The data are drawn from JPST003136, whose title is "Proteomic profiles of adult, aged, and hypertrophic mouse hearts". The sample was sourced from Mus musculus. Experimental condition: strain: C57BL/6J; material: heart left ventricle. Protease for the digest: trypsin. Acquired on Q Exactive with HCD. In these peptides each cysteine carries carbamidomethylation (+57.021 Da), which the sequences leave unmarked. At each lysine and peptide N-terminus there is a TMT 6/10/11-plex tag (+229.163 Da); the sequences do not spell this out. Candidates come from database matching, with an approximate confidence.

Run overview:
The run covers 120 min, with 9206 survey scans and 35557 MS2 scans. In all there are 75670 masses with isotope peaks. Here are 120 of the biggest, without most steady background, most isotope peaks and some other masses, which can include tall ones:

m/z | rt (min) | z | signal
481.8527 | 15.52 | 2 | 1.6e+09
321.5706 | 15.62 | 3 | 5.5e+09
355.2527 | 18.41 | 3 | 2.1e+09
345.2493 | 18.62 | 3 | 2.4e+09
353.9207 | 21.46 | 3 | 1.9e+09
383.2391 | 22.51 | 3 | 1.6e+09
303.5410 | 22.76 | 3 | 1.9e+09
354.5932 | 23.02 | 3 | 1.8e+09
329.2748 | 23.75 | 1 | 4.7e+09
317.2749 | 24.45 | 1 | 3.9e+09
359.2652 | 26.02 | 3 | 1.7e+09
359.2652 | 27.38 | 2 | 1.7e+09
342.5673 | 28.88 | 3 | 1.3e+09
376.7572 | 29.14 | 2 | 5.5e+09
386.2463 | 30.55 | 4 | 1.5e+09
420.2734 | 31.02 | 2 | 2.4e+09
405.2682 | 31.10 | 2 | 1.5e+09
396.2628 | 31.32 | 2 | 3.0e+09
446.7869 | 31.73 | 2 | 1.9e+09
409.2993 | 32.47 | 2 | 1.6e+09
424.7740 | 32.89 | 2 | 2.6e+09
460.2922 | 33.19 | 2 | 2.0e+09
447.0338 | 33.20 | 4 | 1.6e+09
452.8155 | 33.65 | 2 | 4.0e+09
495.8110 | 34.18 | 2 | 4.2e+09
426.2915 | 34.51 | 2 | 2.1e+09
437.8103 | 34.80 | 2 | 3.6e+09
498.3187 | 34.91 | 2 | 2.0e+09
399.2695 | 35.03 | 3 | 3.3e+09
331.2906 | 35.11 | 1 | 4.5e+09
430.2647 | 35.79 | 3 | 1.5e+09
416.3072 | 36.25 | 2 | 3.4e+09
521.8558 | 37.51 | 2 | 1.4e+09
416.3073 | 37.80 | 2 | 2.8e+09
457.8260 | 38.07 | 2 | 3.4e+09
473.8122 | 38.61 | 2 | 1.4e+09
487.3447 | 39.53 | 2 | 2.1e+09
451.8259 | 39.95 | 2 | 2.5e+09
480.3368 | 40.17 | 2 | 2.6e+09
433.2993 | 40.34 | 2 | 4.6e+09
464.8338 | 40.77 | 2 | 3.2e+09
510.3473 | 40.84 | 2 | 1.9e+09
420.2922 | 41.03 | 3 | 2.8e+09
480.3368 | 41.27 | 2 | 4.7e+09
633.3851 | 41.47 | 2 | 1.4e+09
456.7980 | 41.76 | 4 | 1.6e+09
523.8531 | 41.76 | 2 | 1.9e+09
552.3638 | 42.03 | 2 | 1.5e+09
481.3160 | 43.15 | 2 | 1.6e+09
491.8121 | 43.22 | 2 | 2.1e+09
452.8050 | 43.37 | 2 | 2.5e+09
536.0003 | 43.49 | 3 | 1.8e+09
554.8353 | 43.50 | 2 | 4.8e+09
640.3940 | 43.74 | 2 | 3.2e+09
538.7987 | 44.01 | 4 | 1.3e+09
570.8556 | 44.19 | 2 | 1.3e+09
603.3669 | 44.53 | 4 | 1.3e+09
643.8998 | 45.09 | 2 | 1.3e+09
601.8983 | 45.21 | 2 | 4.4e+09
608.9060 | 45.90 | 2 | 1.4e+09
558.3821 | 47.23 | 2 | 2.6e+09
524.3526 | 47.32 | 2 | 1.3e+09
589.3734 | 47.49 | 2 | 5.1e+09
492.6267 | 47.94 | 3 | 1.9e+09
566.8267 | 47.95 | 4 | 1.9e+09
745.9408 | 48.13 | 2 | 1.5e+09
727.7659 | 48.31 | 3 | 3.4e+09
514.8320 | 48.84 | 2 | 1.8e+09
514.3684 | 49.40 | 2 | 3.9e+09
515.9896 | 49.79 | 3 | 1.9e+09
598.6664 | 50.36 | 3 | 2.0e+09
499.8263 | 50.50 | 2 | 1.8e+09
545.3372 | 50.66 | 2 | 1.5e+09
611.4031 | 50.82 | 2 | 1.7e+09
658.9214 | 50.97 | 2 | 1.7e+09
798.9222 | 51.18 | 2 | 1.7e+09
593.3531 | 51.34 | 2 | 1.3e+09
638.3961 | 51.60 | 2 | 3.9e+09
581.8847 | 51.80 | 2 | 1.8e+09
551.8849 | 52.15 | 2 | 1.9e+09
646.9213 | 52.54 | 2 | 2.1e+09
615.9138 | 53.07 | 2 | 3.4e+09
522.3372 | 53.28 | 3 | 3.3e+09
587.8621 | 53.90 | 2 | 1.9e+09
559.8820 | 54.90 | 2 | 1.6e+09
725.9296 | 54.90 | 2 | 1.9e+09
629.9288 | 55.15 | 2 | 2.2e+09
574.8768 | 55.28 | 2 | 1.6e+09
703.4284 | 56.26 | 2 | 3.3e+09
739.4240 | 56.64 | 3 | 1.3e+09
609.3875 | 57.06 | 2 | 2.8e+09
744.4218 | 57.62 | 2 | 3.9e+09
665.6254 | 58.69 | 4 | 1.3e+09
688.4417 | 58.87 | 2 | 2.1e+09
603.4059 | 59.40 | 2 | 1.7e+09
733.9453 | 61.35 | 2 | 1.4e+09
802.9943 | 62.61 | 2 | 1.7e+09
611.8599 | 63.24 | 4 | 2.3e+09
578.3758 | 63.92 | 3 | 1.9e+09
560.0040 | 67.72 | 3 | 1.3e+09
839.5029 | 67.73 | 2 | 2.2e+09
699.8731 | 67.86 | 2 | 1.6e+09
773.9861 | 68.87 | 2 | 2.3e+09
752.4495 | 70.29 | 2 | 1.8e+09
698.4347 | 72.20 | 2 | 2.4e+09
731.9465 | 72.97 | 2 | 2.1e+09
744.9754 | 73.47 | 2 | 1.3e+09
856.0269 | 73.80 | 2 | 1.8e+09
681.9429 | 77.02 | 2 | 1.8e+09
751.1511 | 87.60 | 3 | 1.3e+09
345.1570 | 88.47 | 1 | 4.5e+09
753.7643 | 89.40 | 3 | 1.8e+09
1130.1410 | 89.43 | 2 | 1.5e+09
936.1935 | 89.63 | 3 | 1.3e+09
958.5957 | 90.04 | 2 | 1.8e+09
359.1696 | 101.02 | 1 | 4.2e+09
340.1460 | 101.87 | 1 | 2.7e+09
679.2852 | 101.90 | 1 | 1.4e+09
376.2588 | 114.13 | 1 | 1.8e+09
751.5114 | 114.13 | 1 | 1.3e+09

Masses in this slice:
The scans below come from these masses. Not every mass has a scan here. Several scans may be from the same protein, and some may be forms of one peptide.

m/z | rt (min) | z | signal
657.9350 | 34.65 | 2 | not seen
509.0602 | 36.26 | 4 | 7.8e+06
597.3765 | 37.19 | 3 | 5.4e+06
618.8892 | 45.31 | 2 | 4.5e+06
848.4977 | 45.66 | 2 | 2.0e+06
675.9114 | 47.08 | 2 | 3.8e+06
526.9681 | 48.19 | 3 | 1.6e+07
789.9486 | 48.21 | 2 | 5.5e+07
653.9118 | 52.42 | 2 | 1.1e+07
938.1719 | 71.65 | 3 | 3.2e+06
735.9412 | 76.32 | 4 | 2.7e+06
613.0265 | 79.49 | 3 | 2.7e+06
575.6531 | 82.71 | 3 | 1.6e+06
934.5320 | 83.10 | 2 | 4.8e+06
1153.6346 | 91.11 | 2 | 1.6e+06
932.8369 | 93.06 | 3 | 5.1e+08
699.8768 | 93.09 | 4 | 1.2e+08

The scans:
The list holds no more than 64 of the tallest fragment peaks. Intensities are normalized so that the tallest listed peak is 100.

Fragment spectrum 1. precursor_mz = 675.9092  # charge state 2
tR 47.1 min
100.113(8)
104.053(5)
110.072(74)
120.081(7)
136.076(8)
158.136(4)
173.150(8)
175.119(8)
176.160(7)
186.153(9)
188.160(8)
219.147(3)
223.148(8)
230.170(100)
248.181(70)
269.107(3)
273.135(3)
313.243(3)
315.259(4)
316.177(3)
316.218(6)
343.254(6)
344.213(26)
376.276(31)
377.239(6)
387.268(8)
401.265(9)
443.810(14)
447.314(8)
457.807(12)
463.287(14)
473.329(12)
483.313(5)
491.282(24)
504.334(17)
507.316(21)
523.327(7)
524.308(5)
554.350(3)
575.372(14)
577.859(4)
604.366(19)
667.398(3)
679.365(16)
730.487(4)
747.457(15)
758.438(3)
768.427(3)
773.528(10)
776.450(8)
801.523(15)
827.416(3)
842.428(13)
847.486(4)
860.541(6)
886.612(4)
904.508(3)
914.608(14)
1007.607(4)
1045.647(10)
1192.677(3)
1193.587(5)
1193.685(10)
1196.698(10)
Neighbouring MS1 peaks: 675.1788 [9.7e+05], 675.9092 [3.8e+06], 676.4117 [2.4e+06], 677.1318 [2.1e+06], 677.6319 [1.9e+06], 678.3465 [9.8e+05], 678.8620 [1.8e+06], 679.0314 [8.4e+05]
Shortlist:
* NFLATAGAK (0.99)
Matched peaks: 376.276 (y1); 447.314 (y2); 504.334 (y3); 575.372 (y4); 747.457 (y6); 860.541 (y7); 1007.607 (y8); 344.213 (b1); 491.282 (b2); 604.366 (b3); 776.450 (b5); 847.486 (b6); 904.508 (b7); 758.438 (b5-H2O); 316.218 (a1); 463.287 (a2); 667.398 (p-NH3²⁺); 120.081 (Imm-F); 230.170 (cleaved tag)

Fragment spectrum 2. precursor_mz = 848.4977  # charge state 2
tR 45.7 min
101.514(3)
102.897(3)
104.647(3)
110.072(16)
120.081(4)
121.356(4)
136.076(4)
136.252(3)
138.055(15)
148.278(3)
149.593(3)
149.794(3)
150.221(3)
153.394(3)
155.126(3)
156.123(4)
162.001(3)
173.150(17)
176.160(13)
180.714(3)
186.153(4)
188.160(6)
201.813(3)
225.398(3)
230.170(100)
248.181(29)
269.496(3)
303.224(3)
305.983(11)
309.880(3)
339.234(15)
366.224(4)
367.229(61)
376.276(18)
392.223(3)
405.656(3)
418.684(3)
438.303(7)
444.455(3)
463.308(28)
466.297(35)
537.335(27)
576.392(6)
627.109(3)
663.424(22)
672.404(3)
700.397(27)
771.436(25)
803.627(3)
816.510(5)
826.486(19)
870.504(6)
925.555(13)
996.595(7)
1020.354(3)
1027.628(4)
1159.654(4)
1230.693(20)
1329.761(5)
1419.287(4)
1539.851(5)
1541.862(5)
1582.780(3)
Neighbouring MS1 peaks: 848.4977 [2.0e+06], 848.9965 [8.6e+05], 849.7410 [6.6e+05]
Shortlist:
* HVAYAVYSLSK (0.99)
Matched peaks: 376.276 (y1); 463.308 (y2); 576.392 (y3); 663.424 (y4); 826.486 (y5); 925.555 (y6); 996.595 (y7); 1159.654 (y8); 1230.693 (y9); 1329.761 (y10); 367.229 (b1); 466.297 (b2); 537.335 (b3); 700.397 (b4); 771.436 (b5); 870.504 (b6); 339.234 (a1); 438.303 (a2); 672.404 (a4); 110.072 (Imm-H); 136.076 (Imm-Y); 230.170 (cleaved tag)

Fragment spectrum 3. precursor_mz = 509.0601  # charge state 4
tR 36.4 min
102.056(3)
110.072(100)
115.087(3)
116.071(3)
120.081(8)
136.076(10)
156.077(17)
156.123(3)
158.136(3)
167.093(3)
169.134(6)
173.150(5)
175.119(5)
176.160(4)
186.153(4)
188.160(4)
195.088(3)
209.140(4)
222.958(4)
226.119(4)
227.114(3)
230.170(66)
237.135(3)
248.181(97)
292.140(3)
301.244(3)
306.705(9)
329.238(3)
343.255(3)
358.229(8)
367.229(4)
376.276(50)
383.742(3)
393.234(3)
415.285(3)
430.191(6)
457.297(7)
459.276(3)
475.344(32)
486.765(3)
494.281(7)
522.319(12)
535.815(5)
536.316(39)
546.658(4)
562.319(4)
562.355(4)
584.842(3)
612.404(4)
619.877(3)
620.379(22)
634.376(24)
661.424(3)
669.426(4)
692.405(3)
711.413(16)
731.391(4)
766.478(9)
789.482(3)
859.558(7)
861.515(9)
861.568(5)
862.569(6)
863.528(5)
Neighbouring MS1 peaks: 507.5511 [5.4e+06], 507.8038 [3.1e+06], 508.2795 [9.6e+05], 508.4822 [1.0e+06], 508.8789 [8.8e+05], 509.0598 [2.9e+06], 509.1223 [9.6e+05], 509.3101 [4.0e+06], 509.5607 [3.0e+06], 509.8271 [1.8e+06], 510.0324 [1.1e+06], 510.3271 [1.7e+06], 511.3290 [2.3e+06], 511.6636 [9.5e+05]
Shortlist:
* YTYGKPVPGHVK (0.99)
Matched peaks: 376.276 (y1); 475.344 (y2); 612.404 (y3); 306.705 (y3²⁺); 669.426 (y4); 766.478 (y5); 383.742 (y5²⁺); 393.234 (b1); 494.281 (b2); 536.316 (b5²⁺); 584.842 (b6²⁺); 634.376 (b7²⁺); 711.413 (b9²⁺); 167.093 (internal GH-CO); 195.088 (internal GH); 209.140 (internal HV-CO); 237.135 (internal HV); 292.140 (internal PGH); 415.285 (internal GK); 110.072 (Imm-H); 136.076 (Imm-Y); 230.170 (cleaved tag)

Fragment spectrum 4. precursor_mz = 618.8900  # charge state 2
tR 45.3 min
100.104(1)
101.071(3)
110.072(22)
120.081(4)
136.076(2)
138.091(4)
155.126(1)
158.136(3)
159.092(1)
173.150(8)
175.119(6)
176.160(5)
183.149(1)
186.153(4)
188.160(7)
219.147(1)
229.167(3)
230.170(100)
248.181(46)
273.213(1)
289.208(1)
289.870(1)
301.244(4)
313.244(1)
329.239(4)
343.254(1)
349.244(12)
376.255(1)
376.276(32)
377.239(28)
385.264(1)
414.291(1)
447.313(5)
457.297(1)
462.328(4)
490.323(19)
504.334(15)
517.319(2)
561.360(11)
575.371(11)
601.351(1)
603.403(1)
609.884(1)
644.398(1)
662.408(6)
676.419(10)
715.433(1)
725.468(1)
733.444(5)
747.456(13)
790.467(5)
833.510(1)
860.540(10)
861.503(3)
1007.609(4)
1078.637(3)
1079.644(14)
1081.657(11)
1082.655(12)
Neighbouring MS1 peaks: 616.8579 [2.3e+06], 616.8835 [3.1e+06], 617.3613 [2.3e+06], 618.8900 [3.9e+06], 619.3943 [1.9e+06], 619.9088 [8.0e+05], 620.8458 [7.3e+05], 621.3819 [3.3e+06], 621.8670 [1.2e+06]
Relative to scan 1, this peptide measures about 114.04 Da lighter. The peaks in common include that scan's y1, y2, y3, y4, y6 and y7. Moved by the same mass: scan 1's b2 to 377.239 (b1 here), b3 to 490.323 (b2 here), b5 to 662.408 (b4 here), b6 to 733.444 (b5 here), b7 to 790.467 (b6 here).
Shortlist:
* FLATAGAK (0.99)
Matched peaks: 376.276 (y1); 447.313 (y2); 504.334 (y3); 575.371 (y4); 676.419 (y5); 747.456 (y6); 860.540 (y7); 377.239 (b1); 490.323 (b2); 561.360 (b3); 662.408 (b4); 733.444 (b5); 790.467 (b6); 861.503 (b7); 644.398 (b4-H2O); 715.433 (b5-H2O); 349.244 (a1); 462.328 (a2); 833.510 (a7); 609.884 (p-H2O²⁺); 120.081 (Imm-F); 230.170 (cleaved tag)

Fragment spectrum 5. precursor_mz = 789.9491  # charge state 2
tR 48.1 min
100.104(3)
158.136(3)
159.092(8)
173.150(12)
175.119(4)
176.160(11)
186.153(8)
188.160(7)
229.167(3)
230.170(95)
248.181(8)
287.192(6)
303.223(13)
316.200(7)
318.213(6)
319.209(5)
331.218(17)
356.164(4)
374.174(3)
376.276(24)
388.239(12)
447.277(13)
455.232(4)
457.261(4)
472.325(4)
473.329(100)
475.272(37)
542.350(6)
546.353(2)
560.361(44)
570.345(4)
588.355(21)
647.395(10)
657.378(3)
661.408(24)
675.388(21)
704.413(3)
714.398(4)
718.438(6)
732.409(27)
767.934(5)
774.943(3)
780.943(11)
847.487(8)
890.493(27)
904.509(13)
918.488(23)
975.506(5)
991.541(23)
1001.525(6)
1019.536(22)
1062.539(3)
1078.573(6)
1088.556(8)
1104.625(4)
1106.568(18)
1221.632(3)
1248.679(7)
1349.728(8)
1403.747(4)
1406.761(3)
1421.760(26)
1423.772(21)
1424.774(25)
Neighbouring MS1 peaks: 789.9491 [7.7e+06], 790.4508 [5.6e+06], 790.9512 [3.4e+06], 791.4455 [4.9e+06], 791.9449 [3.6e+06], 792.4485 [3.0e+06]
Shortlist:
* TGSLSGWTSPK (0.99)
Matched peaks: 376.276 (y1); 473.329 (y2); 560.361 (y3); 661.408 (y4); 847.487 (y5); 904.509 (y6); 991.541 (y7); 1104.625 (y8); 1248.679 (y10); 331.218 (b1); 388.239 (b2); 475.272 (b3); 588.355 (b4); 675.388 (b5); 732.409 (b6); 918.488 (b7); 1019.536 (b8); 1106.568 (b9); 542.350 (y3-H2O); 457.261 (b3-H2O); 570.345 (b4-H2O); 657.378 (b5-H2O); 714.398 (b6-H2O); 1001.525 (b8-H2O); 1088.556 (b9-H2O); 303.223 (a1); 447.277 (a3); 647.395 (a5); 704.413 (a6); 890.493 (a7); 1078.573 (a9); 780.943 (p-H2O²⁺); 159.092 (Imm-W); 230.170 (cleaved tag)

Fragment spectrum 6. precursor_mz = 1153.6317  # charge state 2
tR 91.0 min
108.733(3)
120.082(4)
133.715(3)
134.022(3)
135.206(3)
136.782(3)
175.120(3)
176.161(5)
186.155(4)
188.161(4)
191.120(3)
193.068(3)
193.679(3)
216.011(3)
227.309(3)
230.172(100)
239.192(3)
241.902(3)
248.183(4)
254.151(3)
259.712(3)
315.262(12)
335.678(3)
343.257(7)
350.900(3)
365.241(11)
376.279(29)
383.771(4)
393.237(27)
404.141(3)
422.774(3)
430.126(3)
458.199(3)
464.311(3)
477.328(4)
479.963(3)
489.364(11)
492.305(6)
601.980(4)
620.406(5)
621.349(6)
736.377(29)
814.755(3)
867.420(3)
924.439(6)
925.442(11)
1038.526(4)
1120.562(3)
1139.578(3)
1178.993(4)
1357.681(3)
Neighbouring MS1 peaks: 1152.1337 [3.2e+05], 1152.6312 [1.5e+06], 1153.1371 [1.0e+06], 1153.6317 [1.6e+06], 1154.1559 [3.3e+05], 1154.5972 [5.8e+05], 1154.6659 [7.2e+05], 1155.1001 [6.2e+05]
Shortlist:
* YVEDMGLTAFTNLMIK selected as M+2 (0.98)
Matched peaks: 376.279 (y1); 489.364 (y2); 620.406 (y3); 393.237 (b1); 492.305 (b2); 621.349 (b3); 736.377 (b4); 867.420 (b5); 924.439 (b6); 1120.562 (b8-H2O); 365.241 (a1); 464.311 (a2); 120.082 (Imm-F); 230.172 (cleaved tag); 925.442 (b6+i)

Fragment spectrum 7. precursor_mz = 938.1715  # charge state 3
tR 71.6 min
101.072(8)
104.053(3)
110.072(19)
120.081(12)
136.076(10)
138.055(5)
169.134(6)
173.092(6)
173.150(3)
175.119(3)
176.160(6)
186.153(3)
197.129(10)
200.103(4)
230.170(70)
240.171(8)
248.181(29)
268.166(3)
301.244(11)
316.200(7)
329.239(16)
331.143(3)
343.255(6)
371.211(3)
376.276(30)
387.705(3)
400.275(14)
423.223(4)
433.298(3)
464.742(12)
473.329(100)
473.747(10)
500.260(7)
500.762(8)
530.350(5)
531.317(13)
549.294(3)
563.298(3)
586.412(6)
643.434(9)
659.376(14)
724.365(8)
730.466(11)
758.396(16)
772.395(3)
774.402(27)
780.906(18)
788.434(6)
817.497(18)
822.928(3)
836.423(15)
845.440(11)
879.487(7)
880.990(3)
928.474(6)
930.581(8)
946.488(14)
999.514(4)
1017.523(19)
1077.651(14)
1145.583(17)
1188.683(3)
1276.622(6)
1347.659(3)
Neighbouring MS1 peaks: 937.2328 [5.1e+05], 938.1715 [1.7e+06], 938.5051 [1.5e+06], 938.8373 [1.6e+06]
Shortlist:
* VAMQDATAQMAM[Oxidation]LQFISSGLPK (0.90)
Matched peaks: 376.276 (y1); 473.329 (y2); 586.412 (y3); 643.434 (y4); 730.466 (y5); 817.497 (y6); 930.581 (y7); 1077.651 (y8); 329.239 (b1); 400.275 (b2); 531.317 (b3); 659.376 (b4); 774.402 (b5); 845.440 (b6); 946.488 (b7); 1017.523 (b8); 1145.583 (b9); 1276.622 (b10); 1347.659 (b11); 1188.683 (y9-NH3); 928.474 (b7-H2O); 999.514 (b8-H2O); 301.244 (a1); 173.092 (internal AT); 200.103 (internal AQ); 268.166 (internal GLP); 331.143 (internal AMQ); 101.072 (Imm-Q); 104.053 (Imm-M); 120.081 (Imm-F); 230.170 (cleaved tag)

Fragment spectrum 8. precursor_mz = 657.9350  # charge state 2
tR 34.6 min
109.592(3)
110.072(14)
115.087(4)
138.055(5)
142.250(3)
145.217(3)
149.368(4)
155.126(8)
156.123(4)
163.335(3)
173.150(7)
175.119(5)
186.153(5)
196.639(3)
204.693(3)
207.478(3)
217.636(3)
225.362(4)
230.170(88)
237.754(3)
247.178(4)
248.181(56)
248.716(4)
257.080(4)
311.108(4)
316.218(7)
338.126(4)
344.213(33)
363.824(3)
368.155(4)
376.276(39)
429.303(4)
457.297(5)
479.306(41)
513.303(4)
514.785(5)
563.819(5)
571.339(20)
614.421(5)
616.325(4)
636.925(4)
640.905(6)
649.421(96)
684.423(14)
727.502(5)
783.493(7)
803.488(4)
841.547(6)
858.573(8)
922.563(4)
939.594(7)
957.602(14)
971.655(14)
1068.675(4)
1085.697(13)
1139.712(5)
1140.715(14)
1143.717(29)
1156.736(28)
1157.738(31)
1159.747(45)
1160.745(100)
Shortlist:
* NINIVRK (0.98)
Matched peaks: 376.276 (y1); 858.573 (y5); 971.655 (y6); 344.213 (b1); 457.297 (b2); 571.339 (b3); 684.423 (b4); 783.493 (b5); 939.594 (b6); 614.421 (y3-NH3); 727.502 (y4-NH3); 841.547 (y5-NH3); 922.563 (b6-NH3); 316.218 (a1); 429.303 (a2); 649.421 (p-NH3²⁺); 230.170 (cleaved tag)

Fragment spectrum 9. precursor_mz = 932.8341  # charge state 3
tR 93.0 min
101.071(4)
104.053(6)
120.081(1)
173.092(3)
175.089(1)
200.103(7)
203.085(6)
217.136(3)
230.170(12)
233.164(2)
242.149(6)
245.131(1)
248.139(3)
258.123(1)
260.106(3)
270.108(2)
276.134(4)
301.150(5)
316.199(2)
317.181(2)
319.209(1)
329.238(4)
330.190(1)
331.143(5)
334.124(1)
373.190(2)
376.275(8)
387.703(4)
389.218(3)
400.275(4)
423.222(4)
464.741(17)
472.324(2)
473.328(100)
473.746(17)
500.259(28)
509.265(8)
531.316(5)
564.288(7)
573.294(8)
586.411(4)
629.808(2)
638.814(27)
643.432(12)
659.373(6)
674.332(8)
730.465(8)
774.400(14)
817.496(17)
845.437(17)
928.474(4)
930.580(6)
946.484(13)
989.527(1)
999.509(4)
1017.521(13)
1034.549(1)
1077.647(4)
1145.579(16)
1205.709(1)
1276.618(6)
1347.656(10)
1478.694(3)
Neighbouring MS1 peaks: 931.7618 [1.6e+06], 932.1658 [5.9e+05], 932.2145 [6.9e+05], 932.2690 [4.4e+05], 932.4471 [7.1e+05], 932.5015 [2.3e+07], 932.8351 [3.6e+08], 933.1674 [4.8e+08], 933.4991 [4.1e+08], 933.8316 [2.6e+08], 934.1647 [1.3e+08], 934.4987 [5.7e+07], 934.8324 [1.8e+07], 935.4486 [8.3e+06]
Compared with scan 7, the neutral mass is about 16.01 Da lighter. The peaks in common include scan 7's y1, y2, y3, y4, y5, y6, y7 and y8.
Shortlist:
* VAMQDATAQMAMLQFISSGLPK (0.99)
Matched peaks: 376.275 (y1); 473.328 (y2); 586.411 (y3); 643.432 (y4); 730.465 (y5); 817.496 (y6); 930.580 (y7); 1077.647 (y8); 1205.709 (y9); 329.238 (b1); 400.275 (b2); 531.316 (b3); 659.373 (b4); 774.400 (b5); 845.437 (b6); 946.484 (b7); 1017.521 (b8); 1145.579 (b9); 1276.618 (b10); 1347.656 (b11); 1478.694 (b12); 928.474 (b7-H2O); 999.509 (b8-H2O); 989.527 (a8); 173.092 (internal AT); 175.089 (internal AM-CO); 200.103 (internal AQ); 203.085 (internal AM); 217.136 (internal ML-CO); 242.149 (internal LQ); 245.131 (internal ML); 248.139 (internal QF-CO); 260.106 (internal MQ); 276.134 (internal QF); 301.150 (internal TAQ); 331.143 (internal AMQ); 334.124 (internal MAM); 373.190 (internal MLQ); 389.218 (internal LQF); 101.071 (Imm-Q); 104.053 (Imm-M); 120.081 (Imm-F); 230.170 (cleaved tag)

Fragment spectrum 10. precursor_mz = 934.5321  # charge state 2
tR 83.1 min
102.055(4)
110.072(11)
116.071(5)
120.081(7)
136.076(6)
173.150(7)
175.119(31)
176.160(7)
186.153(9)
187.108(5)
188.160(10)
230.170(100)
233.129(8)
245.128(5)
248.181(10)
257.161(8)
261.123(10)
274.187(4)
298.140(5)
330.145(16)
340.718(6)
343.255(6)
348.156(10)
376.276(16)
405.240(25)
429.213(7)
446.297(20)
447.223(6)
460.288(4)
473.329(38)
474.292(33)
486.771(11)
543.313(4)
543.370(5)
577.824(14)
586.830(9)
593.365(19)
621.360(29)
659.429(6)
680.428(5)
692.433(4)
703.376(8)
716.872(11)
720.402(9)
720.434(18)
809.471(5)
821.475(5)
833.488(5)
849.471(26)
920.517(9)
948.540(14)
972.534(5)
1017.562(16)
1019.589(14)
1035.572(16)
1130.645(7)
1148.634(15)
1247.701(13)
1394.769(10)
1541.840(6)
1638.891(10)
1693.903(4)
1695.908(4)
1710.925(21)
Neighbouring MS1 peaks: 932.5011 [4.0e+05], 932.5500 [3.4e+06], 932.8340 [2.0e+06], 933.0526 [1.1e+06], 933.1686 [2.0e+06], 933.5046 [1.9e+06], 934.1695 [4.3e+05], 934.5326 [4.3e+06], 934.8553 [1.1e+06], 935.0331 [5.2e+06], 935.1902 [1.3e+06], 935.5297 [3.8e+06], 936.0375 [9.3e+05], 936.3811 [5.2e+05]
Shortlist:
* PFFVEVSLPYSVVR (0.99)
Matched peaks: 175.119 (y1); 274.187 (y2); 460.288 (y4); 720.402 (y6); 833.488 (y7); 920.517 (y8); 1019.589 (y9); 1247.701 (y11); 1394.769 (y12); 1541.840 (y13); 474.292 (b2); 621.360 (b3); 720.434 (b4); 849.471 (b5); 948.540 (b6); 1035.572 (b7); 257.161 (y2-NH3); 703.376 (y6-NH3); 1017.562 (b7-H2O); 1130.645 (b8-H2O); 446.297 (a2); 593.365 (a3); 692.433 (a4); 821.475 (a5); 187.108 (internal VS); 233.129 (internal PY-CO); 261.123 (internal PY); 330.145 (internal PYS-H2O); 348.156 (internal PYS); 447.223 (internal PYSV); 102.055 (Imm-E); 120.081 (Imm-F); 136.076 (Imm-Y); 230.170 (cleaved tag)

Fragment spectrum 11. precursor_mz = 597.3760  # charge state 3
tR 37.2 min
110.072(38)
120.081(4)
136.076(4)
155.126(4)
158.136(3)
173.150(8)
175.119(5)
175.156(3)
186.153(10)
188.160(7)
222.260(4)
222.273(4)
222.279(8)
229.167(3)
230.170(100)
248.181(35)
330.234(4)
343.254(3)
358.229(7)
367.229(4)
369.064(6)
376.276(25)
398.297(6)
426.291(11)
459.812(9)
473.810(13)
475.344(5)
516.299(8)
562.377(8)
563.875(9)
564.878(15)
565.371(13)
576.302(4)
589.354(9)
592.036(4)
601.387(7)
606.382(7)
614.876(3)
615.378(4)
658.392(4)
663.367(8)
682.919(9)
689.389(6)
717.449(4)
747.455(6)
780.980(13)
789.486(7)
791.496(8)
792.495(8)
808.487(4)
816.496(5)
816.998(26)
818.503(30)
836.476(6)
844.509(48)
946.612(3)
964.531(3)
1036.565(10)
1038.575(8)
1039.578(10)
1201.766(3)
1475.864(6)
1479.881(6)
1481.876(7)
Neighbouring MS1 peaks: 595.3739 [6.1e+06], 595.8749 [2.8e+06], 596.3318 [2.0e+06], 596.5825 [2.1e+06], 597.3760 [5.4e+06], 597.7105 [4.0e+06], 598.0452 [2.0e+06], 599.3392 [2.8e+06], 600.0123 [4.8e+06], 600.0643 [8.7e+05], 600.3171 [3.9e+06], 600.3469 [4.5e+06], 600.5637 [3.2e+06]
Shortlist:
* PVYKPGQSVK (0.99)
Matched peaks: 376.276 (y1); 475.344 (y2); 562.377 (y3); 747.455 (y5); 844.509 (y6); 1201.766 (y7); 601.387 (y7²⁺); 682.919 (y8²⁺); 426.291 (b2); 589.354 (b3); 946.612 (b4); 473.810 (b4²⁺); 614.876 (b7²⁺); 658.392 (b8²⁺); 398.297 (a2); 717.449 (internal VYKP); 136.076 (Imm-Y); 230.170 (cleaved tag); 615.378 (b7²⁺+i)

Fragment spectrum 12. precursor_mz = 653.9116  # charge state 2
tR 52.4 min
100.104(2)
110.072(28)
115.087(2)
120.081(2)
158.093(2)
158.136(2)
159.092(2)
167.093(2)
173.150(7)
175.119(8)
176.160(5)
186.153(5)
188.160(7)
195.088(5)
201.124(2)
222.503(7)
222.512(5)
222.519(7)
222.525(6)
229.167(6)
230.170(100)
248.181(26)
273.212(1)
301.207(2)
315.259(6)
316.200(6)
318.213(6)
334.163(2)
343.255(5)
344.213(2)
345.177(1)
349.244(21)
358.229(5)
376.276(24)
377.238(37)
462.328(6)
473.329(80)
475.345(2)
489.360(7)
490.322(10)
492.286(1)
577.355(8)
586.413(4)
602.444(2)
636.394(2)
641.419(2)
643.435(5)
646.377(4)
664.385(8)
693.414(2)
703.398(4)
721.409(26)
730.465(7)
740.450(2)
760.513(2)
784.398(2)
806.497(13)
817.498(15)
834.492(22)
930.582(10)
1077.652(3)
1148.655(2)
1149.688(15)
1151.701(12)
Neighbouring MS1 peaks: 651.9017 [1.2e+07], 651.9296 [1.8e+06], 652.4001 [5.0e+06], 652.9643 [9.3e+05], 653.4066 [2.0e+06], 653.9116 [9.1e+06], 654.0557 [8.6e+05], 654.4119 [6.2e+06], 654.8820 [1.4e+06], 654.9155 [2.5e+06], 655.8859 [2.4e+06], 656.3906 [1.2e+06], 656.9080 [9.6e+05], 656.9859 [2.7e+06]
Compared with scan 9, the neutral mass is about 1489.67 Da lighter. Recurring here: that scan's y1, y2, y3, y4, y5, y6 and y7.
Shortlist:
* FISSGLPK (0.99)
Matched peaks: 376.276 (y1); 473.329 (y2); 586.413 (y3); 643.435 (y4); 730.465 (y5); 817.498 (y6); 930.582 (y7); 377.238 (b1); 490.322 (b2); 577.355 (b3); 664.385 (b4); 721.409 (b5); 834.492 (b6); 646.377 (b4-H2O); 703.398 (b5-H2O); 349.244 (a1); 462.328 (a2); 636.394 (a4); 693.414 (a5); 806.497 (a6); 201.124 (internal IS); 345.177 (internal ISSG); 120.081 (Imm-F); 230.170 (cleaved tag)

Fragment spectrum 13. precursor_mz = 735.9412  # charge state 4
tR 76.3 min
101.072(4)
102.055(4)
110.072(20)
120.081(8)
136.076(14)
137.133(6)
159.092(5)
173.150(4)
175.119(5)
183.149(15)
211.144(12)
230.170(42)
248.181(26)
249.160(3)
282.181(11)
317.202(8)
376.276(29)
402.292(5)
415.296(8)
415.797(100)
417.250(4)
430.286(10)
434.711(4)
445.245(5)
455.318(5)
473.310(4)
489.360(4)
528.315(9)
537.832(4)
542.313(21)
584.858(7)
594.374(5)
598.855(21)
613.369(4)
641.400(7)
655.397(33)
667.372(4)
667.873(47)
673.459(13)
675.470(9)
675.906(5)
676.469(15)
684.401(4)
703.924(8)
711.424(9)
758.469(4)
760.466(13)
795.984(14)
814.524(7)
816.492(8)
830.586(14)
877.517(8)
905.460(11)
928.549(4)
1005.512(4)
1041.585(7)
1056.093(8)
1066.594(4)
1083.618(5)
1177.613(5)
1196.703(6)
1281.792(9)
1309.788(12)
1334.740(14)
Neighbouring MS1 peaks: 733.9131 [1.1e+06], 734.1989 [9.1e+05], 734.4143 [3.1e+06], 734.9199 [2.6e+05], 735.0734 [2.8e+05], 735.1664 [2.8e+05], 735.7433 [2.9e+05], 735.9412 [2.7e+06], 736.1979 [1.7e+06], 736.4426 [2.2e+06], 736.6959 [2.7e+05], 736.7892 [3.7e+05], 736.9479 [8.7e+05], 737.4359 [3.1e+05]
Shortlist:
* MLRPLNELLPLAYIEDPKK (0.90)
Matched peaks: 376.276 (y1); 830.586 (y3); 415.797 (y3²⁺); 473.310 (y4²⁺); 537.832 (y5²⁺); 594.374 (y6²⁺); 675.906 (y7²⁺); 711.424 (y8²⁺); 816.492 (y10²⁺); 1083.618 (b7); 542.313 (b7²⁺); 1196.703 (b8); 598.855 (b8²⁺); 1309.788 (b9); 655.397 (b9²⁺); 703.924 (b10²⁺); 760.466 (b11²⁺); 795.984 (b12²⁺); 877.517 (b13²⁺); 1056.093 (b16²⁺); 613.369 (b3-NH3); 1066.594 (b7-NH3); 1281.792 (a9); 183.149 (internal PL-CO); 211.144 (internal PL); 282.181 (internal PLA); 445.245 (internal PLAY); 455.318 (internal PK); 102.055 (Imm-E); 136.076 (Imm-Y); 230.170 (cleaved tag)

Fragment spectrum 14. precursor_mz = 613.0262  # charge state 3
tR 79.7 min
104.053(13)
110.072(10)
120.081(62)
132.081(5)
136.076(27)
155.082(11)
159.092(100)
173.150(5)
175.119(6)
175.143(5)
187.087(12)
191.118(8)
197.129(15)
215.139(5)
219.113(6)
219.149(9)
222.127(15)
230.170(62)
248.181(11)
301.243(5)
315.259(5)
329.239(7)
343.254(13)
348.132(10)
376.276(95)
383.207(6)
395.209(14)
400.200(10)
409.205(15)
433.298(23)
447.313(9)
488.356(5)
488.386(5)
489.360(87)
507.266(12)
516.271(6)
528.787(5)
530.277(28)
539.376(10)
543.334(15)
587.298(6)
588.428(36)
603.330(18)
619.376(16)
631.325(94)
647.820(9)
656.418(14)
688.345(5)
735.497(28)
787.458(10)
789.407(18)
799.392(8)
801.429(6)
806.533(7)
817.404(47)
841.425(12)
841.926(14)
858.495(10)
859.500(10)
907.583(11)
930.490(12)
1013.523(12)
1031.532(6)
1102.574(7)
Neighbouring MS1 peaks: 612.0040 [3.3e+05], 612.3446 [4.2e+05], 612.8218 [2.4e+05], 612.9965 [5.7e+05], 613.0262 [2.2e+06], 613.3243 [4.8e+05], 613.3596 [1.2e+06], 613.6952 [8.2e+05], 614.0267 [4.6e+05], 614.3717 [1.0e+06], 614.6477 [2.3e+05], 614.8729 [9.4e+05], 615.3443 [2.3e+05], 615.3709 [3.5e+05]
Shortlist:
* EGNTWLTAFVLK (0.99)
Matched peaks: 376.276 (y1); 489.360 (y2); 588.428 (y3); 735.497 (y4); 806.533 (y5); 907.583 (y6); 530.277 (b3); 631.325 (b4); 817.404 (b5); 930.490 (b6); 1031.532 (b7); 1102.574 (b8); 799.392 (b5-H2O); 1013.523 (b7-H2O); 603.330 (a4); 789.407 (a5); 191.118 (internal AF-CO); 197.129 (internal LT-H2O); 215.139 (internal LT); 219.113 (internal AF); 120.081 (Imm-F); 159.092 (Imm-W); 230.170 (cleaved tag)

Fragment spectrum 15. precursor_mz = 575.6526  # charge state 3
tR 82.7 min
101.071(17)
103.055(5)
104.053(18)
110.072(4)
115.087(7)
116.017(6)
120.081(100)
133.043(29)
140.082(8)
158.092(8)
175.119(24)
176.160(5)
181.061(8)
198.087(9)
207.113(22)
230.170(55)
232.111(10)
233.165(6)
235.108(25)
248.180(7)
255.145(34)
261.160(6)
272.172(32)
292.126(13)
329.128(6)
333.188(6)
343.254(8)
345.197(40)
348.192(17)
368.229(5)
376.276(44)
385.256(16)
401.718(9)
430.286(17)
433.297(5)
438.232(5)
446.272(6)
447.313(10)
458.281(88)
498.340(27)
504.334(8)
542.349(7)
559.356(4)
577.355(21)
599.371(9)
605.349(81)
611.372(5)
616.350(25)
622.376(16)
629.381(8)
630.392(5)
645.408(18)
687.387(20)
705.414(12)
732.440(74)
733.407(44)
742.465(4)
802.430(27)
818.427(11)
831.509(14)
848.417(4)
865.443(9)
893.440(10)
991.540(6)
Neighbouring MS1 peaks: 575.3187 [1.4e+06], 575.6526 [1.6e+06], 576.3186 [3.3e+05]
Shortlist:
* DLFQCVSFIIPR selected as M+1 (0.99)
Matched peaks: 175.119 (y1); 272.172 (y2); 385.256 (y3); 498.340 (y4); 645.408 (y5); 732.440 (y6); 831.509 (y7); 991.540 (y8); 345.197 (b1); 458.281 (b2); 605.349 (b3); 733.407 (b4); 893.440 (b5); 158.092 (y1-NH3); 255.145 (y2-NH3); 368.229 (y3-NH3); 430.286 (a2); 577.355 (a3); 705.414 (a4); 865.443 (a5); 207.113 (internal SF-CO); 233.165 (internal LF-CO); 235.108 (internal SF); 261.160 (internal LF); 348.192 (internal SFI); 101.071 (Imm-Q); 120.081 (Imm-F); 133.043 (Imm-C(cam)); 230.170 (cleaved tag)

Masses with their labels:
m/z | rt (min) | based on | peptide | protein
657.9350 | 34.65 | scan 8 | NINIVRK | Aco2
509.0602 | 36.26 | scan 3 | YTYGKPVPGHVK | Mug1
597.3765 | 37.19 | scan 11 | PVYKPGQSVK | Mug1 (or a close relative)
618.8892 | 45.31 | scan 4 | FLATAGAK | Aco2
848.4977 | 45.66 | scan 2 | HVAYAVYSLSK | Mug1 (or a close relative)
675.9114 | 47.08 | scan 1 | NFLATAGAK | Aco2
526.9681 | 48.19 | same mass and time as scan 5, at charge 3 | TGSLSGWTSPK | Aco2
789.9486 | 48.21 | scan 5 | TGSLSGWTSPK | Aco2
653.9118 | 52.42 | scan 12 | FISSGLPK | Aco2
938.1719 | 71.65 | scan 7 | VAMQDATAQMAM[Oxidation]LQFISSGLPK | Aco2
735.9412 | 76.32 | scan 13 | MLRPLNELLPLAYIEDPKK | Mug1
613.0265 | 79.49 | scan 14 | EGNTWLTAFVLK | Mug1 (or a close relative)
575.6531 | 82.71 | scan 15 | DLFQCVSFIIPR selected as M+1 | Mug1
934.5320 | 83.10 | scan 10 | PFFVEVSLPYSVVR | Mug1 (or a close relative)
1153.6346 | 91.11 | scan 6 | YVEDMGLTAFTNLMIK selected as M+2 | Mug1
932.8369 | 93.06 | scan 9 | VAMQDATAQMAMLQFISSGLPK | Aco2
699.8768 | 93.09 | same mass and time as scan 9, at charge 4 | VAMQDATAQMAMLQFISSGLPK | Aco2

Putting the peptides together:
- Scans 1, 4, 5, 7, 8, 9 and 12: 6 peptides of Aconitate hydratase, mitochondrial (Aco2, Q99KI0). These scans cover residues 51-57, 96-117, 152-160 and 235-245 of its 780 residues.
- Scans 2, 3, 6, 10, 11, 13, 14 and 15: 8 peptides of Murinoglobulin-1 (Mug1, P28665). These scans cover residues 82-93, 136-145, 154-172, 254-265, 436-446, 660-675, 793-806 and 1038-1049 of its 1476 residues. 4 of the peptides could also come from a close relative.